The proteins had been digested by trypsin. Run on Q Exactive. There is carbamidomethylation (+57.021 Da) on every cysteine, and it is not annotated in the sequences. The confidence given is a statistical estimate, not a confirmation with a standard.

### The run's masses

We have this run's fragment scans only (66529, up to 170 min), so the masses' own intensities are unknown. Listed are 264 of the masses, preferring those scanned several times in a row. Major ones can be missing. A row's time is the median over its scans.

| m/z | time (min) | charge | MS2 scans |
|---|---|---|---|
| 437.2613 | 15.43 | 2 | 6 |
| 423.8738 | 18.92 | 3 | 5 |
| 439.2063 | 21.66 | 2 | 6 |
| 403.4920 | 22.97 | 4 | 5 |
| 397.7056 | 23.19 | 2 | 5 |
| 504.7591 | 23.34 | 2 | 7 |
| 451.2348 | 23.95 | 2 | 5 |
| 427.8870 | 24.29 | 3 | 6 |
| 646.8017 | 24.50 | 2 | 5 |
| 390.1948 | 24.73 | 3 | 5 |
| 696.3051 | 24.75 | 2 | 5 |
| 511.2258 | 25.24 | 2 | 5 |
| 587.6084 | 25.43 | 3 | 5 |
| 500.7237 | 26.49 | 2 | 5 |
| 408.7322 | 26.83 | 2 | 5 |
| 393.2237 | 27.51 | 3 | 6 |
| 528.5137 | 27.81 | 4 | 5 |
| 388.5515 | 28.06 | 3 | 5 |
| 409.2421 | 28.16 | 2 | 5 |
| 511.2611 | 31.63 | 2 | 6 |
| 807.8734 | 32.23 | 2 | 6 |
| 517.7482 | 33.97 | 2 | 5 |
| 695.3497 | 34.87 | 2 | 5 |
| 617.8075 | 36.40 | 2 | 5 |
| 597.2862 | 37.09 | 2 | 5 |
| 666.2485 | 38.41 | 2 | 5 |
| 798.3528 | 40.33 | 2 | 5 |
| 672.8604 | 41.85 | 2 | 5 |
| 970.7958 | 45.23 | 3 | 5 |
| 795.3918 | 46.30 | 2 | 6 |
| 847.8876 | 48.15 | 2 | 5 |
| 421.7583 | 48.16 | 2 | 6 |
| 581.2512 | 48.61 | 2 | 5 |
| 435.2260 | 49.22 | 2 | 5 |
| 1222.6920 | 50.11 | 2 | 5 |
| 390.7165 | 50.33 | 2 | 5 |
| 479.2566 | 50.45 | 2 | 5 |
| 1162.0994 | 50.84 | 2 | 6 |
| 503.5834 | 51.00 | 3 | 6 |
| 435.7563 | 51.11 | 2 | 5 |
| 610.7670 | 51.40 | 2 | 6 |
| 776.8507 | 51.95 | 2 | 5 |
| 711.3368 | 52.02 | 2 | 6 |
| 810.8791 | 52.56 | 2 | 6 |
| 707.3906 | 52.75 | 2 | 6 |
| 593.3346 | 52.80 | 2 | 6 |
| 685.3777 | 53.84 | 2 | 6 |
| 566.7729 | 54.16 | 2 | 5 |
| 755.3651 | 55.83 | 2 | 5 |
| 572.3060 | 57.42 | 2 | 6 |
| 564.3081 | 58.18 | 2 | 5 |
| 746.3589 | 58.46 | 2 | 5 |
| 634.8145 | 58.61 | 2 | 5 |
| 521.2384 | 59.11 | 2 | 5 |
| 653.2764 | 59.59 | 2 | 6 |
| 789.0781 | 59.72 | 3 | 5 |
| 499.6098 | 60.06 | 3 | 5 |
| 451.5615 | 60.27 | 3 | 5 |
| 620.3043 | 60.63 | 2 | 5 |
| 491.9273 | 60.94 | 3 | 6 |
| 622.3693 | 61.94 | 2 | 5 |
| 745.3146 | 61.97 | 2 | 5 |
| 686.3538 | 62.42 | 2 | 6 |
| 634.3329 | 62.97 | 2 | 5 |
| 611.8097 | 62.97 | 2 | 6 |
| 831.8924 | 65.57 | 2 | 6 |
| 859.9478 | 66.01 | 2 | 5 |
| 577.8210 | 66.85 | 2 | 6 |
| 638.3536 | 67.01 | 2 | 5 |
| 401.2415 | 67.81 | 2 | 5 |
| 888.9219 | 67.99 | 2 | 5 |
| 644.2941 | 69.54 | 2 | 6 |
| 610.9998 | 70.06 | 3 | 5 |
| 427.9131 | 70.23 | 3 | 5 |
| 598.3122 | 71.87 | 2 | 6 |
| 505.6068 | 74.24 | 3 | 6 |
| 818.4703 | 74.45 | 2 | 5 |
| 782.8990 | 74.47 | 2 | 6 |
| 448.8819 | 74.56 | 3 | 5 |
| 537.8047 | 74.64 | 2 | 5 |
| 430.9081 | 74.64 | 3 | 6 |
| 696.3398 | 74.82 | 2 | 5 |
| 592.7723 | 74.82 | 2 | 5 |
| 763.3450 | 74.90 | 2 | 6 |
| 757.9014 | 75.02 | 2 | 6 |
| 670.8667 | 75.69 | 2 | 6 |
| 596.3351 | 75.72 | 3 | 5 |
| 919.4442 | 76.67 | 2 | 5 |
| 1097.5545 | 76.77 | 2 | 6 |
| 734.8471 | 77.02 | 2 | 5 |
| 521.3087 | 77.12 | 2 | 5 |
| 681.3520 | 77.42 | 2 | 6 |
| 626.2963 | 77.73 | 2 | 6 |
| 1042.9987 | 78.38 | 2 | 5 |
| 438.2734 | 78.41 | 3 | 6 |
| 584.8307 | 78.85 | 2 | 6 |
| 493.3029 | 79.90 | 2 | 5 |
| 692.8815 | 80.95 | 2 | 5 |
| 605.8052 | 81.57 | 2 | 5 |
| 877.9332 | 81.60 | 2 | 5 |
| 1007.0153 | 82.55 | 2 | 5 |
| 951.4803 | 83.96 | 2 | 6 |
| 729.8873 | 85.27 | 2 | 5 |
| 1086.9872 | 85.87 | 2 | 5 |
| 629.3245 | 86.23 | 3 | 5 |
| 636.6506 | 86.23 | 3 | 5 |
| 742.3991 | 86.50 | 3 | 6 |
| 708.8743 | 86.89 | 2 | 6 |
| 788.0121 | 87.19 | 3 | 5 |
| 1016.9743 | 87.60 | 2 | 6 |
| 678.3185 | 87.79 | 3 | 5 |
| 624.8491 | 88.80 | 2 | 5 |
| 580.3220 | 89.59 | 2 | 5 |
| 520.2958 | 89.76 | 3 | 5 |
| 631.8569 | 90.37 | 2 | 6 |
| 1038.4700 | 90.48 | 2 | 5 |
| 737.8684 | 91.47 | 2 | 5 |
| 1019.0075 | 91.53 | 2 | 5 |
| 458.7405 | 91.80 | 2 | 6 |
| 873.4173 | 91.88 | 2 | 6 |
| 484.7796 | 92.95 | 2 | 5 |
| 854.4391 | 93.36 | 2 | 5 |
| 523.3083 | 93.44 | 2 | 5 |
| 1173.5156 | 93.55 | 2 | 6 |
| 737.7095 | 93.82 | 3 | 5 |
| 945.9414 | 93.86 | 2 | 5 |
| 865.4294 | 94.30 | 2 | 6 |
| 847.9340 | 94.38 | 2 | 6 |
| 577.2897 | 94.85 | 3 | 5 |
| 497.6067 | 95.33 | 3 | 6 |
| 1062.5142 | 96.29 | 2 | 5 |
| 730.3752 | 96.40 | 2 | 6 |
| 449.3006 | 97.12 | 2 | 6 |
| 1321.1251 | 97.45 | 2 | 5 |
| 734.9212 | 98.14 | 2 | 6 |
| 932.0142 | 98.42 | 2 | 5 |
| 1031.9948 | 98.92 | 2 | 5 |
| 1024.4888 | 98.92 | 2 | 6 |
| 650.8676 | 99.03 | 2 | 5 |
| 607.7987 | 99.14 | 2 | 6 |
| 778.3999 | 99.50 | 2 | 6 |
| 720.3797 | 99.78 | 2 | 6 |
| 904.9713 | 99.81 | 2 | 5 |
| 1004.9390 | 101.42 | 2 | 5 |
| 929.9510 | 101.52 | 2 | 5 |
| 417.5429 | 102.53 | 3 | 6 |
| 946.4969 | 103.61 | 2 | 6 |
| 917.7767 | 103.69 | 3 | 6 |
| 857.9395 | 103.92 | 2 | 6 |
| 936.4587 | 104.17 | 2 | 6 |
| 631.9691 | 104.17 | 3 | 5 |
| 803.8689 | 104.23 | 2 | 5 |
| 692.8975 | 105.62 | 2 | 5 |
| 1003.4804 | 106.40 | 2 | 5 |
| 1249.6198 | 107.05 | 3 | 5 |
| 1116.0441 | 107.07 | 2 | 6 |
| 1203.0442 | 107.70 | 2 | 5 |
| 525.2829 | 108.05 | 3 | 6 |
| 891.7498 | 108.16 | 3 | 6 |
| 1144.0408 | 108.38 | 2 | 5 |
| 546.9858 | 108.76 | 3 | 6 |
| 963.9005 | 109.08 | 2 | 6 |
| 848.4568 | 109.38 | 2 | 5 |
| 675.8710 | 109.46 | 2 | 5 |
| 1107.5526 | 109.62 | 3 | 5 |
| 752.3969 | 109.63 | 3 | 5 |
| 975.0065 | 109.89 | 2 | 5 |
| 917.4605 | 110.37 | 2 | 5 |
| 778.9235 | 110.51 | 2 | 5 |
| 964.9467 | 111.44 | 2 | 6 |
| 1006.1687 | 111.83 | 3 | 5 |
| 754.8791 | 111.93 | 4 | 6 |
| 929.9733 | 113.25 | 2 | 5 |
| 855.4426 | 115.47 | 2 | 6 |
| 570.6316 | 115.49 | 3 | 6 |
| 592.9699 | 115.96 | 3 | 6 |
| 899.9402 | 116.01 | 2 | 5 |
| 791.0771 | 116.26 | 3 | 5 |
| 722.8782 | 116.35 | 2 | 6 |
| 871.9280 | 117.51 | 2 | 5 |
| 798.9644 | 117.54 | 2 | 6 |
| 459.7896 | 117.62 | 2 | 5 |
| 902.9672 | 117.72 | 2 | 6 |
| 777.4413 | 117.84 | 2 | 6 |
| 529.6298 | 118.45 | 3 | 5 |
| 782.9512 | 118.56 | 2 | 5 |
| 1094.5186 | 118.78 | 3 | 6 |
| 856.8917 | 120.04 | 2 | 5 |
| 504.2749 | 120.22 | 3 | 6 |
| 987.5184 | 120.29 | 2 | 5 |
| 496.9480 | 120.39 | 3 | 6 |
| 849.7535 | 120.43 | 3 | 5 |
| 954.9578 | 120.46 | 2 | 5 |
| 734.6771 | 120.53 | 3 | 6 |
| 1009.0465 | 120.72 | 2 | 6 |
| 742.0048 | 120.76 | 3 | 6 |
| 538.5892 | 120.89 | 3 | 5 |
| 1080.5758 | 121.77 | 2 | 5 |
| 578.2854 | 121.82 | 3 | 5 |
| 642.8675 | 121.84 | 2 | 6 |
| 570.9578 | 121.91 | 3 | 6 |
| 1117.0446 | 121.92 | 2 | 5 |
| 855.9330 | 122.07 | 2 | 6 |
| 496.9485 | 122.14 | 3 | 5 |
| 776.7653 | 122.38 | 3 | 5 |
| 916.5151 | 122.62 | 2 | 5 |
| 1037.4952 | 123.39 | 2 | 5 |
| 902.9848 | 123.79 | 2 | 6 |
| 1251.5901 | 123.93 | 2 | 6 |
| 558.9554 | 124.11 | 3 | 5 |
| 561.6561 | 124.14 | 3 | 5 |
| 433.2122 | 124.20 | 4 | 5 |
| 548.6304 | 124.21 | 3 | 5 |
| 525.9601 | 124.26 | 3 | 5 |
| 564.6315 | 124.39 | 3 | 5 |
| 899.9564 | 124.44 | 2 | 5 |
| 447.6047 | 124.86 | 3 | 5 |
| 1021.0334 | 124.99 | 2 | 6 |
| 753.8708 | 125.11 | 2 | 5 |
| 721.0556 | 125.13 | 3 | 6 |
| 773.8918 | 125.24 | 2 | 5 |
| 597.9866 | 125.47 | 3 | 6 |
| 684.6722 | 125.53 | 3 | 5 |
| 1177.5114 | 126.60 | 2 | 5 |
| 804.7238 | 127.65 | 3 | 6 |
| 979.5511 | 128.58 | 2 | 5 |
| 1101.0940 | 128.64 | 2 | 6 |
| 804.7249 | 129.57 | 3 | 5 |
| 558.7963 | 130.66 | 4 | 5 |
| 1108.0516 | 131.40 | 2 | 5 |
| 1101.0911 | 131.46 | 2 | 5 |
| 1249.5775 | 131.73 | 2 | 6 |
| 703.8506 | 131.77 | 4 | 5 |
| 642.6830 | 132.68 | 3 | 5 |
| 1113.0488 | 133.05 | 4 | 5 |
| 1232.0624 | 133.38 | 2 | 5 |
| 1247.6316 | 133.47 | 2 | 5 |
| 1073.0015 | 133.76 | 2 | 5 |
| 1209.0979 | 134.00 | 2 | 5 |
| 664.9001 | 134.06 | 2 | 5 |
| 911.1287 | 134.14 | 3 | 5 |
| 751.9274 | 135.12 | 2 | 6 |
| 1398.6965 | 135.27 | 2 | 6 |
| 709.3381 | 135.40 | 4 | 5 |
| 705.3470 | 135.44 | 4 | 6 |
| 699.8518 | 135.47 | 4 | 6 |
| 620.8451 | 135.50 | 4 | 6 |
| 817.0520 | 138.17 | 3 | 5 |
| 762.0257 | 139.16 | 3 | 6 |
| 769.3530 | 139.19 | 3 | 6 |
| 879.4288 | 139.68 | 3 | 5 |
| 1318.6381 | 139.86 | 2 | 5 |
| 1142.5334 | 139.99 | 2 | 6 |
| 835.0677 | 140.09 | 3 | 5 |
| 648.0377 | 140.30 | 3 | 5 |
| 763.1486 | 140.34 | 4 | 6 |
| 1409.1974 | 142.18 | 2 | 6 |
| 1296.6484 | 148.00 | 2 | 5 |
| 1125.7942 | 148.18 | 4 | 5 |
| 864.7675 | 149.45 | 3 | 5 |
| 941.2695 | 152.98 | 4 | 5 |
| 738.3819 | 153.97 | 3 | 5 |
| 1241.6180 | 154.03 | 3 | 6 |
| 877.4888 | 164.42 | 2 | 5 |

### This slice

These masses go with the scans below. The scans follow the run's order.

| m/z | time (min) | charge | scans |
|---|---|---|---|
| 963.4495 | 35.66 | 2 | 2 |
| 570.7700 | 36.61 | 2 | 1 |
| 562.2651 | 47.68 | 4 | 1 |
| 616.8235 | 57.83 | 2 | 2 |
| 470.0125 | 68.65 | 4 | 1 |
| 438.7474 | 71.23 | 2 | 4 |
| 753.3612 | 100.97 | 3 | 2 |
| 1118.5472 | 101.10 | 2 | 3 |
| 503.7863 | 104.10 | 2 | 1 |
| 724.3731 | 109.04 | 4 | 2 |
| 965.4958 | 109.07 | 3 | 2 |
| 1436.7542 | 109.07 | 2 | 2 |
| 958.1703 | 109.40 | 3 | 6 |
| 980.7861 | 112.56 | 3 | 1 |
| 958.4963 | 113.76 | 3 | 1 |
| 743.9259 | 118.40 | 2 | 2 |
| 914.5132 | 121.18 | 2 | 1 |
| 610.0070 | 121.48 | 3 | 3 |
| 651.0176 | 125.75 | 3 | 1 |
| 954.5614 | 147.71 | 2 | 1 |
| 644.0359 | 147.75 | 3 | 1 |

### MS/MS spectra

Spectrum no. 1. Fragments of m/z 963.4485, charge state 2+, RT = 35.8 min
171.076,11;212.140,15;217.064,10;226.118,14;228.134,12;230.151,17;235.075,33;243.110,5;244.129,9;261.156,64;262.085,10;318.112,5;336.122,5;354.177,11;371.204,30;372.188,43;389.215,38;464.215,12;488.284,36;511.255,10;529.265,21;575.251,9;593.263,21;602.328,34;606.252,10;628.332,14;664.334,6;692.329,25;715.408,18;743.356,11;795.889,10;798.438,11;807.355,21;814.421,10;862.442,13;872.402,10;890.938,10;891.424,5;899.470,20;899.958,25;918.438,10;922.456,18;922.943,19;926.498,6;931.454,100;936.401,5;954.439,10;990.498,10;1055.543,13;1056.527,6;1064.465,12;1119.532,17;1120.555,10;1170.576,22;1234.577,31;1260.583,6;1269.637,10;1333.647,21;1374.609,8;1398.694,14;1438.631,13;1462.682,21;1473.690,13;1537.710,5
Peaks accounted for: 261.156 y2 +NK, 389.215 y3 +Q, 488.284 y4 +V, 602.328 y5 +N, 715.408 y6 +L, 862.442 y7 +M(+15.99), 990.498 y8 +Q, 1119.532 y9 +E, 1234.577 y10 +D, 1333.647 y11 +V, 1462.682 y12 +E, 795.889 y13(2+) +K, 235.075 b2 +M(+15.99)S, 336.122 b3 +T, 464.215 b4 +K, 593.263 b5 +E, 692.329 b6 +V, 807.355 b7 +D, 936.401 b8 +E, 1064.465 b9 +Q, 606.252 b10(2+) +M(+15.99), 1438.631 b12 +LN, 1537.710 b13 +V, 244.129 y2-NH3, 371.204 y3-H2O, 372.188 y3-NH3, 1055.543 y9-CH4SO, 1170.576 y10-CH4SO, 1269.637 y11-CH4SO, 1398.694 y12-CH4SO, 171.076 b2-CH4SO, 217.064 b2-H2O, 318.112 b3-H2O, 529.265 b5-CH4SO, 575.251 b5-H2O, 628.332 b6-CH4SO, 743.356 b7-CH4SO, 872.402 b8-CH4SO, 1260.583 b11-CH4SO, 1473.690 b13-CH4SO, 664.334 a6, 931.454 precursor-CH4SO(2+), 954.439 precursor-H2O(2+), 212.140 int. TK-H2O, 228.134 int. LN, 230.151 int. TK, 243.110 int. QN
Match: M(+15.99)STKEVDEQM(+15.99)LNVQNK, confident, 99%

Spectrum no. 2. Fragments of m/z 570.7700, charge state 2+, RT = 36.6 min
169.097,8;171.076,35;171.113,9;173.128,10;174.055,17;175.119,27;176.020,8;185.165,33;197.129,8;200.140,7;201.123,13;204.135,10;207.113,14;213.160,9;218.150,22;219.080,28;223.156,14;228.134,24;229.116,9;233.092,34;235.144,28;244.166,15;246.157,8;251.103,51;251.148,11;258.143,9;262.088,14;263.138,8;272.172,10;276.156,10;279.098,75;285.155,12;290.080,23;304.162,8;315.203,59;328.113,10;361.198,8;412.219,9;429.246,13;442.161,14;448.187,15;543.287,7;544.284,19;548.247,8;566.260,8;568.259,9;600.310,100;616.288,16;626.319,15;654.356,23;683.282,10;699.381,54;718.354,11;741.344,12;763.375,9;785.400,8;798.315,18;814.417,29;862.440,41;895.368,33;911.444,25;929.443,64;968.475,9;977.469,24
Peaks accounted for: 218.150 y2 +AK, 315.203 y3 +P, 429.246 y4 +N, 543.287 y5 +N, 600.310 y6 +G, 699.381 y7 +V, 862.440 y8 +Y, 977.469 y9 +D, 279.098 b2 +YD, 442.161 b3 +Y, 200.140 y2-H2O, 201.123 y2-NH3, 412.219 y4-NH3, 251.103 a2
Match: YDYVGNNPAK, confident, 99%

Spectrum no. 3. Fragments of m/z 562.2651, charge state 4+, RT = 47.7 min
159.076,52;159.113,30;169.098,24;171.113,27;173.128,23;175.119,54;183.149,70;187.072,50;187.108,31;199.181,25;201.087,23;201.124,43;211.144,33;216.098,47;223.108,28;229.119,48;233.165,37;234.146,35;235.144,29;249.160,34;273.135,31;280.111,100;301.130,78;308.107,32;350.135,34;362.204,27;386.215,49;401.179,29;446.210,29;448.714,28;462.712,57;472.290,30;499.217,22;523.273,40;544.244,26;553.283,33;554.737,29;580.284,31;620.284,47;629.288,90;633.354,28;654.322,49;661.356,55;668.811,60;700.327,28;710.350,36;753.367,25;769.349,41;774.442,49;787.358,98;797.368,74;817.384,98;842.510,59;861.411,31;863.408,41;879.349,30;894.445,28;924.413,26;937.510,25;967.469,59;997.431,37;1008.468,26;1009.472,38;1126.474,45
Peaks accounted for: 580.284 y10(2+), 401.179 b3 +RDE, 629.288 b5 +ID, 700.327 b6 +A, 787.358 b7 +S, 924.413 b8 +H, 462.712 b8(2+), 544.244 b9(2+) +Y, 769.349 b7-H2O
Match: RDEIDASHYPAFHQM(+15.99)EGVK, fairly confident, 90%

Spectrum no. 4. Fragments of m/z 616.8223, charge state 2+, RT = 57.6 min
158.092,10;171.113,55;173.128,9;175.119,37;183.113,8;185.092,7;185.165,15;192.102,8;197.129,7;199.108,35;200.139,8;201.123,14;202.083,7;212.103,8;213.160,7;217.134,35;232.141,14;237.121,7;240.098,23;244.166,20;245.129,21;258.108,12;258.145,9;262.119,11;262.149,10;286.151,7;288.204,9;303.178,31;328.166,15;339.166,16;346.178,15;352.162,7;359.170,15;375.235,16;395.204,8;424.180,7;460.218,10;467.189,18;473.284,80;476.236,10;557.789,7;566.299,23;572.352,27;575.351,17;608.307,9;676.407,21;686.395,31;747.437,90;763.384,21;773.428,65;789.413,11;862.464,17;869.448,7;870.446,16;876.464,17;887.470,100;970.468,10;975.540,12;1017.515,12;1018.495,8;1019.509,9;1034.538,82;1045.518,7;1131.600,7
Peaks accounted for: 175.119 y1 +R, 232.141 y2 +G, 303.178 y3 +A, 473.284 y5 +GI, 572.352 y6 +V, 686.395 y7 +N, 773.428 y8 +S, 887.470 y9 +N, 1034.538 y10 +F, 1131.600 y11 +P, 566.299 y11(2+), 199.108 b2 +TP, 346.178 b3 +F, 460.218 b4 +N, 158.092 y1-NH3, 286.151 y3-NH3, 870.446 y9-NH3, 1017.515 y10-NH3, 557.789 y11-NH3(2+), 328.166 b3-H2O, 171.113 a2, 608.307 precursor-NH3(2+), 202.083 int. NS, 217.134 int. PF-CO, 245.129 int. PF, 262.119 int. FN, 359.170 int. PFN
Match: TPFNSNVGIAGR, confident, 99%

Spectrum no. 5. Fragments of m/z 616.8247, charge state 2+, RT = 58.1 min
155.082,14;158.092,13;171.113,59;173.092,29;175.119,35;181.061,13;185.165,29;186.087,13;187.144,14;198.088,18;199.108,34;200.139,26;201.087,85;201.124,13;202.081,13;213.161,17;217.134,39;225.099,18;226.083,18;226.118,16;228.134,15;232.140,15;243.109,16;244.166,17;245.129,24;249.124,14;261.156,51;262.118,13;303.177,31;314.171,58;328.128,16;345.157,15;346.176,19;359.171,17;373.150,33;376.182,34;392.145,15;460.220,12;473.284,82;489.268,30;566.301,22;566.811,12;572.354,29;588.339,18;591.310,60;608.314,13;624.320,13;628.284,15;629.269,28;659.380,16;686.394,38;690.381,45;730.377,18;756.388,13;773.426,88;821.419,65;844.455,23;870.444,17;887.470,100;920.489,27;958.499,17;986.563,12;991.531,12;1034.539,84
The same precursor as scan 4. Recurring here: that scan's y3, y5, y6, y7, y8, y9, y10 and y11(2+).
Peaks accounted for: 175.119 y1 +R, 232.140 y2 +G, 303.177 y3 +A, 473.284 y5 +GI, 572.354 y6 +V, 686.394 y7 +N, 773.426 y8 +S, 887.470 y9 +N, 1034.539 y10 +F, 566.301 y11(2+) +P, 199.108 b2 +TP, 346.176 b3 +F, 460.220 b4 +N, 158.092 y1-NH3, 870.444 y9-NH3, 171.113 a2, 608.314 precursor-NH3(2+), 359.171 int. PFN
Match: TPFNSNVGIAGR, confident, 99%

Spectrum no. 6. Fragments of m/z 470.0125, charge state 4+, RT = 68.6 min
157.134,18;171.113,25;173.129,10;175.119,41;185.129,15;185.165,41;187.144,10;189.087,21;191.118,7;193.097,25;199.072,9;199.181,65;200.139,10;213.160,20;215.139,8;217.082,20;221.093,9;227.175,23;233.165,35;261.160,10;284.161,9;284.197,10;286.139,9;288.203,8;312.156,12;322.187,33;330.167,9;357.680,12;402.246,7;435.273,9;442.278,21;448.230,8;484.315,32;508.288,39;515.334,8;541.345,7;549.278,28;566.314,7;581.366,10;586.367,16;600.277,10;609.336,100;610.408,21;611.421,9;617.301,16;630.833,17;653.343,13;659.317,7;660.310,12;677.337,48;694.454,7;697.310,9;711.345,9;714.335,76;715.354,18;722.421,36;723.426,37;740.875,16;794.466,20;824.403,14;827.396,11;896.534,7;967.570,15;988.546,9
Peaks accounted for: 175.119 y1 +R, 288.203 y2 +L, 402.246 y3 +N, 515.334 y4 +L, 586.367 y5 +A, 723.426 y6 +H, 794.466 y7 +A, 988.546 y9 +GH, 630.833 y12(2+) +GSQ, 740.875 y14(2+) +GY, 171.113 b2 +VA, 284.197 b3 +I
Match: VAILGYGSQGHAHALNLR, confident, 99%

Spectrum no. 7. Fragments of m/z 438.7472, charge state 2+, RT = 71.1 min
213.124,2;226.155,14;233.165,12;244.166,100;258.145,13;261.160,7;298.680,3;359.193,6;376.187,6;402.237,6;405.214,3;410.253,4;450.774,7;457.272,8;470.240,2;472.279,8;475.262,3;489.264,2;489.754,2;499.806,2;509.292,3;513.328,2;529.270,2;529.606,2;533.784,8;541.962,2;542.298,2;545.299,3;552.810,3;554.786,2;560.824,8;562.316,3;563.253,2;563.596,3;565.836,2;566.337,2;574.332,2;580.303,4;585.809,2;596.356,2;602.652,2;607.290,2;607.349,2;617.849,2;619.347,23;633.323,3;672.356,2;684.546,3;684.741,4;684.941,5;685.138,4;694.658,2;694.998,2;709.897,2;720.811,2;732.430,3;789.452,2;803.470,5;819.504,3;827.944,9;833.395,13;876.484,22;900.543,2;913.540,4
Peaks accounted for: 244.166 y2 +PK, 359.193 y3 +D, 472.279 y4 +L, 619.347 y5 +F, 732.430 y6 +L, 789.452 y7 +G, 258.145 b3 +SGL, 405.214 b4 +F, 633.323 b6 +LD, 226.155 y2-H2O, 876.484 precursor, 233.165 int. LF-CO, 261.160 int. LF, 376.187 int. FLD
Match: SGLFLDPK, confident, 99%

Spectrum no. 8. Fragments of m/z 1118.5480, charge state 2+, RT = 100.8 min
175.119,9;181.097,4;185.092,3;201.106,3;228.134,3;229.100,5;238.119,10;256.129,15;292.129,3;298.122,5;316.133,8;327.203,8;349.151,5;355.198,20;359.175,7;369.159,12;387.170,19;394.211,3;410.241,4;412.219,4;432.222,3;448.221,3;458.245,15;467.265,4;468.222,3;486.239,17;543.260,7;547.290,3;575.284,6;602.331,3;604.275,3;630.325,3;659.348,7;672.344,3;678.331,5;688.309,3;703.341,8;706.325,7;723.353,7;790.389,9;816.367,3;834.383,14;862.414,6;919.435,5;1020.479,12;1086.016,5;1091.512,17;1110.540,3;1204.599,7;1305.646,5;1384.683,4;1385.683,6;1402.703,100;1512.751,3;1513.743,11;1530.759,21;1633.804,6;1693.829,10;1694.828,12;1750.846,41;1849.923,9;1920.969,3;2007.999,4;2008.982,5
Peaks accounted for: 175.119 y1 +R, 432.222 y3 +QE, 602.331 y5 +GL, 659.348 y6 +G, 790.389 y7 +M, 919.435 y8 +E, 1020.479 y9 +T, 1091.512 y10 +A, 1204.599 y11 +L, 1305.646 y12 +T, 1402.703 y13 +P, 1530.759 y14 +Q, 1693.829 y15 +Y, 1750.846 y16 +G, 1849.923 y17 +V, 2007.999 y19 +SA, 229.100 b2 +MP, 316.133 b3 +S, 387.170 b4 +A, 486.239 b5 +V, 543.260 b6 +G, 706.325 b7 +Y, 834.383 b8 +Q, 1384.683 y13-H2O, 1385.683 y13-NH3, 1512.751 y14-H2O, 1513.743 y14-NH3, 298.122 b3-H2O, 369.159 b4-H2O, 688.309 b7-H2O, 816.367 b8-H2O, 201.106 a2, 359.175 a4, 458.245 a5, 678.331 a7, 185.092 int. PS, 228.134 int. AVG, 238.119 int. PSA-H2O, 256.129 int. PSA, 292.129 int. YQ, 349.151 int. GYQ, 355.198 int. PSAV, 412.219 int. PSAVG, 448.221 int. VGYQ, 575.284 int. PSAVGY, 1694.828 y15 iso1
Match: MPSAVGYQPTLATEMGGLQER, confident, 99%

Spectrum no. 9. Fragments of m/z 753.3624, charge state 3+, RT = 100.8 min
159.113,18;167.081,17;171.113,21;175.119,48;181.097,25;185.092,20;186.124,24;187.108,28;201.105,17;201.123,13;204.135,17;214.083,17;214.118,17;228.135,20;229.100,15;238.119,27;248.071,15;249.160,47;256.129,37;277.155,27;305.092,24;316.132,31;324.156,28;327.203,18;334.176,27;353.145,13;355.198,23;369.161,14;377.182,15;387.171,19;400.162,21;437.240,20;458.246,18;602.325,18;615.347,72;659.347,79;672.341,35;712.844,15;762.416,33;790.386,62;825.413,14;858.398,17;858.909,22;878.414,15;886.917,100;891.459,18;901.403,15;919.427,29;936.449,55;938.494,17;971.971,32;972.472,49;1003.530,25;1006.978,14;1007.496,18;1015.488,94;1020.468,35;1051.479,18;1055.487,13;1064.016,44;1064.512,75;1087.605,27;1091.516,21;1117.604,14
Peaks accounted for: -
Match: no confident match

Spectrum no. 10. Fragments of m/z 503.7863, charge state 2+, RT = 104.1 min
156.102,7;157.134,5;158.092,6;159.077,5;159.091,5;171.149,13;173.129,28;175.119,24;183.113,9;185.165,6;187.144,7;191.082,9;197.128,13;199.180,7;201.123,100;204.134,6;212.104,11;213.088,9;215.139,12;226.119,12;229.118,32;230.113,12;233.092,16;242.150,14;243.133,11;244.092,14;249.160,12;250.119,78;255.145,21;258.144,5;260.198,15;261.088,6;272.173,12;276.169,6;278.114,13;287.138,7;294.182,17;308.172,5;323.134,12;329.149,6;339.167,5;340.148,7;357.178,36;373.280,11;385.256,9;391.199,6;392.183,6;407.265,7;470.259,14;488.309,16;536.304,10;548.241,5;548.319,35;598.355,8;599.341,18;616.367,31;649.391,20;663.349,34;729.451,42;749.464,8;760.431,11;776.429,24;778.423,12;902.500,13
Peaks accounted for: 260.198 y2 +LK, 373.280 y3 +L, 488.309 y4 +D, 616.367 y5 +Q, 729.451 y6 +I, 278.114 b2 +NY, 391.199 b3 +I, 598.355 y5-H2O, 599.341 y5-NH3, 261.088 b2-NH3, 250.119 a2, 357.178 int. IQD, 470.259 int. IQDL
Match: NYIQDLLK, fairly confident, 90%

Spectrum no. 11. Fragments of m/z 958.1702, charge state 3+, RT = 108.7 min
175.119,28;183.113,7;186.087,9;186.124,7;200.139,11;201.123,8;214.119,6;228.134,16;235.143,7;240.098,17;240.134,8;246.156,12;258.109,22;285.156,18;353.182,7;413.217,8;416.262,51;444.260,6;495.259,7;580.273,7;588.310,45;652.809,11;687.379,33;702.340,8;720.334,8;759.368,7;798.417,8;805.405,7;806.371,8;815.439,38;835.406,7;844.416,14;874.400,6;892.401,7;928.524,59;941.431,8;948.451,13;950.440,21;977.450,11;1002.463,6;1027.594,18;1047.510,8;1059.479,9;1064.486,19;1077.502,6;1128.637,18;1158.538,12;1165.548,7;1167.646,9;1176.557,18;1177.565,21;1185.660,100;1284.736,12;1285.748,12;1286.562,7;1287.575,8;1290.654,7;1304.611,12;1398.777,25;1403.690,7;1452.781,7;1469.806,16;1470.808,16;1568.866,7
Peaks accounted for: 175.119 y1 +R, 246.156 y2 +A, 416.262 y4 +GI, 588.310 y6 +GD, 687.379 y7 +V, 815.439 y8 +Q, 928.524 y9 +L, 1027.594 y10 +V, 1128.637 y11 +T, 1185.660 y12 +G, 1284.736 y13 +V, 1398.777 y14 +N, 1469.806 y15 +A, 1568.866 y16 +V, 258.109 b2 +EQ, 892.401 b7, 1176.557 b10 +QGV, 1304.611 b11 +Q, 652.809 b11(2+), 1403.690 b12 +V, 702.340 b12(2+), 844.416 b15(2+) +ANV, 798.417 y8-NH3, 1167.646 y12-H2O, 1452.781 y15-NH3, 240.098 b2-H2O, 353.182 b3-H2O, 759.368 b6-H2O, 874.400 b7-H2O, 1002.463 b8-H2O, 1059.479 b9-H2O, 1158.538 b10-H2O, 580.273 b10-NH3(2+), 1287.575 b11-NH3, 835.406 b15-H2O(2+), 183.113 int. TV-H2O, 186.087 int. QG, 186.124 int. NV-CO, 200.139 int. VQ-CO, 201.123 int. TV, 214.119 int. NV, 228.134 int. VQ, 285.156 int. QGV, 413.217 int. QGVQ, 1177.565 b10 iso1, 1285.748 y13 iso1, 1470.808 y15 iso1
Match: EQIDKYDQGVQVANVGTVLQVGDGIAR, confident, 99%

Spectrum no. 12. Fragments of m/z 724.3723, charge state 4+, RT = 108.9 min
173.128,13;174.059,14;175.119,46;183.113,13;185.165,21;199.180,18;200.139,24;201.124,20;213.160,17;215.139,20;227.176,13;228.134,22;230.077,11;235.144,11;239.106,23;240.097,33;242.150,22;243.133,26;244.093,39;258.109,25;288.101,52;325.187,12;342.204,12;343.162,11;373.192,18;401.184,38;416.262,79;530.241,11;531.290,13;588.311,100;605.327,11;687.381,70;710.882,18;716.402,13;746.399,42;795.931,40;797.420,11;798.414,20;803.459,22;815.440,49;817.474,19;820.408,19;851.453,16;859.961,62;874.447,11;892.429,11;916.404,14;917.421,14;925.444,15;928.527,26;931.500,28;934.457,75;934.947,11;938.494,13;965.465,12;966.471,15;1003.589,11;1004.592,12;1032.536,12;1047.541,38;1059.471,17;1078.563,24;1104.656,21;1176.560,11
Peaks accounted for: -
Match: no peptide assigned

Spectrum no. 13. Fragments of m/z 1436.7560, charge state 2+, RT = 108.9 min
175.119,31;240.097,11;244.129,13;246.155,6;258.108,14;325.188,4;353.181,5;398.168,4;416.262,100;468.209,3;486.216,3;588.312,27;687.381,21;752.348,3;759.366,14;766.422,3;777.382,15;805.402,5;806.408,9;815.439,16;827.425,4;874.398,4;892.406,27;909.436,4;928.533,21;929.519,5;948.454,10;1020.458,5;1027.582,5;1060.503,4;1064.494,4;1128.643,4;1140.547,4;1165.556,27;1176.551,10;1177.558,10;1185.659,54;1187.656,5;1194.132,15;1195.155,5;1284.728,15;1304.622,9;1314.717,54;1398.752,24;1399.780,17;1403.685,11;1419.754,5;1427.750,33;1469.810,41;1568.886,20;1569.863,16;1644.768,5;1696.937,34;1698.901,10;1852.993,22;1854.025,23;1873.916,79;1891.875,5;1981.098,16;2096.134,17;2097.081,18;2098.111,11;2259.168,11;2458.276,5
Same neutral mass as scan 11, in a different charge state and at about the same time. The peaks in common include that scan's y9, y10, y11, y12, y13, y14, y15 and y16.
Peaks accounted for: 175.119 y1 +R, 246.155 y2 +A, 416.262 y4 +GI, 588.312 y6 +GD, 687.381 y7 +V, 815.439 y8 +Q, 928.533 y9 +L, 1027.582 y10 +V, 1128.643 y11 +T, 1185.659 y12 +G, 1284.728 y13 +V, 1398.752 y14 +N, 1469.810 y15 +A, 1568.886 y16 +V, 1696.937 y17 +Q, 1852.993 y19 +GV, 1981.098 y20 +Q, 2096.134 y21 +D, 2259.168 y22 +Y, 1194.132 y23(2+) +K, 258.108 b2 +EQ, 486.216 b4 +ID, 777.382 b6 +KY, 892.406 b7 +D, 1020.458 b8 +Q, 1176.551 b10 +GV, 1304.622 b11 +Q, 1403.685 b12 +V, 240.097 b2-H2O, 353.181 b3-H2O, 468.209 b4-H2O, 759.366 b6-H2O, 874.398 b7-H2O, 1427.750 precursor-H2O(2+), 244.129 int. DK, 1177.558 b10 iso1
Match: EQIDKYDQGVQVANVGTVLQVGDGIAR, confident, 99%

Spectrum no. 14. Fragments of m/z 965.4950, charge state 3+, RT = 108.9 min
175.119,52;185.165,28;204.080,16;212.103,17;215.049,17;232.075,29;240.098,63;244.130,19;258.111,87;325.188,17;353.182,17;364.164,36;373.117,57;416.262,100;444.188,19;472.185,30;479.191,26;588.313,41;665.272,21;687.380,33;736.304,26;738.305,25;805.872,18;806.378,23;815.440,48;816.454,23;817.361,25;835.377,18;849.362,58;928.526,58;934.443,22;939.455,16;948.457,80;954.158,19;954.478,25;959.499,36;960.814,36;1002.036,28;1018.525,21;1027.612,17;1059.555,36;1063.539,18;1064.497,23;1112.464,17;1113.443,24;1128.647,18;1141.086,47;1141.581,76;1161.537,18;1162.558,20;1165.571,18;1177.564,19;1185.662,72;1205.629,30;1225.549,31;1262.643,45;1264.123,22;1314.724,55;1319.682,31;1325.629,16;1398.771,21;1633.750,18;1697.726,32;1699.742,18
Compared with scan 13, the neutral mass is about 21.97 Da heavier. Recurring here: scan 13's y4, y6, y7, y8, y9, y11, y12 and y14.
Peaks accounted for: 175.119 y1 +R, 416.262 y4 +GIA, 588.313 y6 +GD, 687.380 y7 +V, 815.440 y8 +Q, 928.526 y9 +L, 1128.647 y11 +TV, 1185.662 y12 +G, 1398.771 y14 +NV, 1059.555 y21(2+), 1141.086 y22(2+) +Y, 1262.643 y24(2+) +DK, 258.111 b2 +EQ, 805.872 b14(2+), 934.443 b17(2+) +VGT, 240.098 b2-H2O, 353.182 b3-H2O, 959.499 precursor-H2O(3+), 806.378 b14(2+) iso1, 1141.581 y22(2+) iso1
Match: EQIDKYDQGVQVANVGTVLQVGDGIAR with a sodium ion in place of a proton (+21.982 Da) (unlocalised), fairly confident, 90%

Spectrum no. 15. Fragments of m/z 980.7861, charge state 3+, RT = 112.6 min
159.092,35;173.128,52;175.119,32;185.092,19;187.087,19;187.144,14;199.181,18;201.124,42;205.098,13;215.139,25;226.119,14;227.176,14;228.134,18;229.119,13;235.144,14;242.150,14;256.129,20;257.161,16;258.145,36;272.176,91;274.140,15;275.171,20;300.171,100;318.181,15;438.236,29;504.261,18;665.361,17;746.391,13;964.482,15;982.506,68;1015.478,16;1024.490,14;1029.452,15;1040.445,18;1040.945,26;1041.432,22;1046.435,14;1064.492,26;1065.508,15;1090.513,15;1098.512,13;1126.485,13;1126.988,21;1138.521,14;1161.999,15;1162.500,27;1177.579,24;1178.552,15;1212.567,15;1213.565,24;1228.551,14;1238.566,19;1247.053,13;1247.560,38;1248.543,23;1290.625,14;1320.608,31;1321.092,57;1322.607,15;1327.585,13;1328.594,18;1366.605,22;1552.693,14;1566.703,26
Peaks accounted for: 275.171 y2 +QK, 438.236 y3 +Y, 665.361 y5 +NL, 1024.490 y8 +TEE, 1212.567 y10 +GM, 1327.585 y11 +D, 1040.445 y17(2+), 1126.485 y19(2+) +TA, 1161.999 y20(2+) +A, 1247.053 y22(2+) +GL, 1320.608 y23(2+) +F, 300.171 b2 +IW, 504.261 b4 +FG, 257.161 y2-H2O, 258.145 y2-NH3, 1138.521 y9-NH3, 272.176 a2, 242.150 int. GLA, 318.181 int. FGL, 159.092 imm. W, 1040.945 y17(2+) iso1, 1126.988 y19(2+) iso1, 1162.500 y20(2+) iso1, 1213.565 y10 iso1, 1247.560 y22(2+) iso1, 1328.594 y11 iso1
Match: IWFGLATAHDFESHDGMTEENLYQK as its M+1 isotope, confident, 99%

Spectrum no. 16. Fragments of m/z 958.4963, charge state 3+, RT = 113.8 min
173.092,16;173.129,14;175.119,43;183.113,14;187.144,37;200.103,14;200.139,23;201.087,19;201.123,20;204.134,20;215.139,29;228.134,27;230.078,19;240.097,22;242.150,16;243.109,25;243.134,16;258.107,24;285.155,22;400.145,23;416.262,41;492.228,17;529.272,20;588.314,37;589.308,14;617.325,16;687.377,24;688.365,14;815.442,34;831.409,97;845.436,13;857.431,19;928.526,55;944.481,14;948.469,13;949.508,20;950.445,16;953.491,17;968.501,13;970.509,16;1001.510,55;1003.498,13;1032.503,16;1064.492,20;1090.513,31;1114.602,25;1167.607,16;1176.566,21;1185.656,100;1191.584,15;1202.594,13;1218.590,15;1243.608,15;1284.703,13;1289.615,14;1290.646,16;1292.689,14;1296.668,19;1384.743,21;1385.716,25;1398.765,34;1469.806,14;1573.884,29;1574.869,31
Peaks accounted for: 175.119 y1 +R, 416.262 y4 +GIA, 588.314 y6 +GD, 687.377 y7 +V, 815.442 y8 +Q, 928.526 y9 +L, 1185.656 y12 +GTV, 1284.703 y13 +V, 1398.765 y14 +N, 1469.806 y15 +A, 258.107 b2 +EQ, 1176.566 b10, 1243.608 y24-NH3(2+), 240.097 b2-H2O, 230.078 int. GDG, 242.150 int. GIA, 285.155 int. QGV
Match: EQIDKYDQGVQ(+0.98)VANVGTVLQVGDGIAR, tentative, 40%; alternatively EQIDKYDQGVQVANVGTVLQVGDGIAR as its M+1 isotope, tentative, 40%; alternatively EQIDKYDQ(+0.98)GVQVANVGTVLQVGDGIAR, doubtful, 5%; alternatively none of these, doubtful, 15%

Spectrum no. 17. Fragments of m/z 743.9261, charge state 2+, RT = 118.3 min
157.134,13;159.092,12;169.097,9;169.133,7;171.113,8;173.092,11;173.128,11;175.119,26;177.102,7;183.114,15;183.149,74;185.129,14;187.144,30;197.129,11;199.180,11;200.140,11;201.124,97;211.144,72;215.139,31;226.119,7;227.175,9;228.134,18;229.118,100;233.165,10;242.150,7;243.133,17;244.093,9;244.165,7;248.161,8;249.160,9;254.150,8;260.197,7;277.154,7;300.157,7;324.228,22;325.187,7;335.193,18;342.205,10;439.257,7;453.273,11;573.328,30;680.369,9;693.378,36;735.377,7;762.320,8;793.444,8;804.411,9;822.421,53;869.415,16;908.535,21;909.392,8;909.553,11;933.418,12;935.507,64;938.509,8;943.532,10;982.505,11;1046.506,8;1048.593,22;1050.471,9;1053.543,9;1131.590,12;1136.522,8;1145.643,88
Peaks accounted for: 248.161 y2 +TK, 335.193 y3 +S, 693.378 y7, 822.421 y8 +E, 935.507 y9 +I, 1048.593 y10 +L, 1145.643 y11 +P, 573.328 y11(2+), 229.118 b2 +DL, 342.205 b3 +L, 439.257 b4 +P, 804.411 y8-H2O, 201.124 a2, 183.149 int. LP-CO, 199.180 int. LL-CO, 211.144 int. LP, 215.139 int. IE-CO, 227.175 int. LL, 243.133 int. IE, 300.157 int. IEG, 324.228 int. LLP, 453.273 int. PLIE
Match: DLLPLIEGTTVSTK, confident, 99%

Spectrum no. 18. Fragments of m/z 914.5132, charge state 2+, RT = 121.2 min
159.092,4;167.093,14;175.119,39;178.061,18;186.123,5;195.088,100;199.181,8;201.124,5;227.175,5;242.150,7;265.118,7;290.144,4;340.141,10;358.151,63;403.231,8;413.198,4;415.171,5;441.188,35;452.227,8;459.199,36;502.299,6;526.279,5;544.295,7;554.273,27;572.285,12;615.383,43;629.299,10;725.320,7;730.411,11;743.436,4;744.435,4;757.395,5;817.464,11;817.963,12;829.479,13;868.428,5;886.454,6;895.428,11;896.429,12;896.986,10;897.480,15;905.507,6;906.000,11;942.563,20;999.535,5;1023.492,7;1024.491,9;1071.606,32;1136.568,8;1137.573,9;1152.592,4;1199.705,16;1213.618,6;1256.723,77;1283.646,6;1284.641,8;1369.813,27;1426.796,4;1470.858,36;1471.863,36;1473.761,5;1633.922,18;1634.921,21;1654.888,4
Peaks accounted for: 175.119 y1 +R, 290.144 y2 +D, 403.231 y3 +L, 829.479 y7, 942.563 y8 +I, 1071.606 y9 +E, 1199.705 y10 +K, 1256.723 y11 +G, 1369.813 y12 +I, 1470.858 y13 +T, 1633.922 y14 +Y, 817.464 y14(2+), 195.088 b2 +GH, 358.151 b3 +Y, 459.199 b4 +T, 572.285 b5 +I, 629.299 b6 +G, 757.395 b7 +K, 999.535 b9 +EI, 340.141 b3-H2O, 441.188 b4-H2O, 554.273 b5-H2O, 868.428 b8-H2O, 167.093 a2, 905.507 precursor-H2O(2+), 906.000 precursor-NH3(2+), 186.123 int. GK, 199.181 int. II-CO, 227.175 int. II, 265.118 int. YT, 817.963 y14(2+) iso1, 1471.863 y13 iso1, 1634.921 y14 iso1
Match: GHYTIGKEIIEIALDR, confident, 99%

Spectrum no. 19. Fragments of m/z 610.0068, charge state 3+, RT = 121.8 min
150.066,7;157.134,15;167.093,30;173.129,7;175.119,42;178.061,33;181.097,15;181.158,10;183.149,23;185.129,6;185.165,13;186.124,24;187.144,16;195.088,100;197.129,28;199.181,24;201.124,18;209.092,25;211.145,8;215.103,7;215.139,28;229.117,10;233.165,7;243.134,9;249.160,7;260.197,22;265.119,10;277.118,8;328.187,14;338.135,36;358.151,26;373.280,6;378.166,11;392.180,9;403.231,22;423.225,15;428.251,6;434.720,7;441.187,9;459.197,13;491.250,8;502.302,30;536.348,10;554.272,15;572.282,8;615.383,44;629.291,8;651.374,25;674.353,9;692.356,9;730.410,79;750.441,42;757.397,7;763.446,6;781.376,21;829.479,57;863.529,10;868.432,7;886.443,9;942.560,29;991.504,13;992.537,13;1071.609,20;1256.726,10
Same neutral mass as scan 18, at another charge. The peaks in common include scan 18's b5, b7, y1, y3, y7, y8, y9 and y11.
Peaks accounted for: 175.119 y1 +R, 403.231 y3 +LD, 829.479 y7, 942.560 y8 +I, 1071.609 y9 +E, 1256.726 y11 +GK, 195.088 b2 +GH, 358.151 b3 +Y, 459.197 b4 +T, 572.282 b5 +I, 757.397 b7 +GK, 886.443 b8 +E, 441.187 b4-H2O, 554.272 b5-H2O, 868.432 b8-H2O, 434.720 b8-H2O(2+), 167.093 a2, 428.251 int. IGKE
Match: GHYTIGKEIIEIALDR, confident, 99%

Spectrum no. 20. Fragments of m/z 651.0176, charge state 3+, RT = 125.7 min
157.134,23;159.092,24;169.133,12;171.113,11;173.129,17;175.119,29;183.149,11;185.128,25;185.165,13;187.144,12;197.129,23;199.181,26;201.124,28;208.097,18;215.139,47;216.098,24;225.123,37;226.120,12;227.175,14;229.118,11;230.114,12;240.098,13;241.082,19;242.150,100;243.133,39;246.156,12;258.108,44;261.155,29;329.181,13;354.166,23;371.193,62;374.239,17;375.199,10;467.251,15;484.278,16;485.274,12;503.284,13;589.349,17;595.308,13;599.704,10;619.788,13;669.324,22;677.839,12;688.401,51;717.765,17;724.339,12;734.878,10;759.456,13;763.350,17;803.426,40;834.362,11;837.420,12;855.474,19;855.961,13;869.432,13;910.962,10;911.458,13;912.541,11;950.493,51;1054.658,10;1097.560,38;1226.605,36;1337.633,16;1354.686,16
Peaks accounted for: 175.119 y1 +R, 226.120 y3(2+) +EF, 1097.560 y9, 1226.605 y10 +E, 1354.686 y12 +AG, 677.839 y12(2+), 171.113 b2 +VA, 484.278 b5 +VVD, 1337.633 y12-NH3, 669.324 y12-NH3(2+)
Match: VAVVDLAGEP(+15.99)TVVHPEFR, doubtful, 15%; alternatively VAVVDLAGEPTVVHP(+15.99)EFR, doubtful, 15%; alternatively VAVVDLAGEPTVVH(+15.99)PEFR, doubtful, 10%; alternatively none of these, tentative, 60%
The doubt is over which residue is modified.

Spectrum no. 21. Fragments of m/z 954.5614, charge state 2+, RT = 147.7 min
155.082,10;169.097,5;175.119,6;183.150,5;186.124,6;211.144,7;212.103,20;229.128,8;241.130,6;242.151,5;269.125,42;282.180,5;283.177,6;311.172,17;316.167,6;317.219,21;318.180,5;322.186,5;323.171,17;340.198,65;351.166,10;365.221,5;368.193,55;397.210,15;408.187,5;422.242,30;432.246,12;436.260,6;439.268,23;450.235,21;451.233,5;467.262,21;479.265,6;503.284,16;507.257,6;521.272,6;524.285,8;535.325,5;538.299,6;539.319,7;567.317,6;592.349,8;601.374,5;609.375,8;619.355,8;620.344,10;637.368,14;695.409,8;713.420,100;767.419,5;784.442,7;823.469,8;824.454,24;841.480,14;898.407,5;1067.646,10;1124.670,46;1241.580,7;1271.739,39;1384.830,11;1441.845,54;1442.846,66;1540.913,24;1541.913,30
Peaks accounted for: 317.219 y3 +GLK, 432.246 y4 +D, 503.284 y5 +A, 713.420 y7 +PL, 841.480 y8 +Q, 1124.670 y11 +GLL, 1271.739 y12 +F, 1384.830 y13 +L, 1441.845 y14 +G, 1540.913 y15 +V, 155.082 b2 +GP, 269.125 b3 +N, 368.193 b4 +V, 467.262 b5 +V, 524.285 b6 +G, 637.368 b7 +L, 784.442 b8 +F, 695.409 y7-H2O, 823.469 y8-H2O, 824.454 y8-NH3, 351.166 b4-NH3, 450.235 b5-NH3, 507.257 b6-NH3, 619.355 b7-H2O, 620.344 b7-NH3, 241.130 a3, 340.198 a4, 439.268 a5, 609.375 a7, 183.150 int. PL-CO, 211.144 int. PL, 212.103 int. PN, 242.151 int. LQ, 282.180 int. PLA, 311.172 int. PNV, 318.180 int. GLF, 397.210 int. PLAD, 567.317 int. PLADGL, 1442.846 y14 iso1, 1541.913 y15 iso1
Match: GPNVVGLFGLLQPLADGLK, confident, 99%

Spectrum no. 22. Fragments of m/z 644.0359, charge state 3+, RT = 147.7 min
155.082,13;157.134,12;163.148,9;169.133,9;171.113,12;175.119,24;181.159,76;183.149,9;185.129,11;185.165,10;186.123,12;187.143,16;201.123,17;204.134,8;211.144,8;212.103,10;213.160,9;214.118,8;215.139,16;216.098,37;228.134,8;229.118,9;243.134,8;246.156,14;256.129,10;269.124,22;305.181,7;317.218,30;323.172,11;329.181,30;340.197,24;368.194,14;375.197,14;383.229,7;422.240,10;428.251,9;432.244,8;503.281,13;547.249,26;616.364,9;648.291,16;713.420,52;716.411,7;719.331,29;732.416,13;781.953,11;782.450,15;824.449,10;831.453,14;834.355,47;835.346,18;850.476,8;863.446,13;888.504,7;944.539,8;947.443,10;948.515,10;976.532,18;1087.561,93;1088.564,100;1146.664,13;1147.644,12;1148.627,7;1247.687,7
Peaks accounted for: -
Match: no reliable match

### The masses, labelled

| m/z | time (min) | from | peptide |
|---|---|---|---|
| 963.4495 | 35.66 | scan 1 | M(+15.99)STKEVDEQM(+15.99)LNVQNK |
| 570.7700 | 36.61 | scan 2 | YDYVGNNPAK |
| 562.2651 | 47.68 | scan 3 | RDEIDASHYPAFHQM(+15.99)EGVK |
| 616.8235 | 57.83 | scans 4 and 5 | TPFNSNVGIAGR |
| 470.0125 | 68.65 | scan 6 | VAILGYGSQGHAHALNLR |
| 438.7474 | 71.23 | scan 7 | SGLFLDPK |
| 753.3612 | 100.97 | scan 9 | unlabelled |
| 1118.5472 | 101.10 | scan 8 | MPSAVGYQPTLATEMGGLQER |
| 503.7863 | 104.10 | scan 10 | NYIQDLLK |
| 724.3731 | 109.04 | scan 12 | unlabelled |
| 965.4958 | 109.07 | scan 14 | EQIDKYDQGVQVANVGTVLQVGDGIAR with a sodium ion in place of a proton (+21.982 Da); the site is not settled |
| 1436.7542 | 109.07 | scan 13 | EQIDKYDQGVQVANVGTVLQVGDGIAR |
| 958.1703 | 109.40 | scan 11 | EQIDKYDQGVQVANVGTVLQVGDGIAR |
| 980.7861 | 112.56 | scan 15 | IWFGLATAHDFESHDGMTEENLYQK as its M+1 isotope |
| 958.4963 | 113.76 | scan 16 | EQIDKYDQGVQ(+0.98)VANVGTVLQVGDGIAR (modification uncertain) |
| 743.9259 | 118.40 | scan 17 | DLLPLIEGTTVSTK |
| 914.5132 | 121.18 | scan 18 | GHYTIGKEIIEIALDR |
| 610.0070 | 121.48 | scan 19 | GHYTIGKEIIEIALDR |
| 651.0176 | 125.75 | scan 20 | VAVVDLAGEP(+15.99)TVVHPEFR (only a guess) |
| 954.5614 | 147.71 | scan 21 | GPNVVGLFGLLQPLADGLK |
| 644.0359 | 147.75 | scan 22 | unlabelled |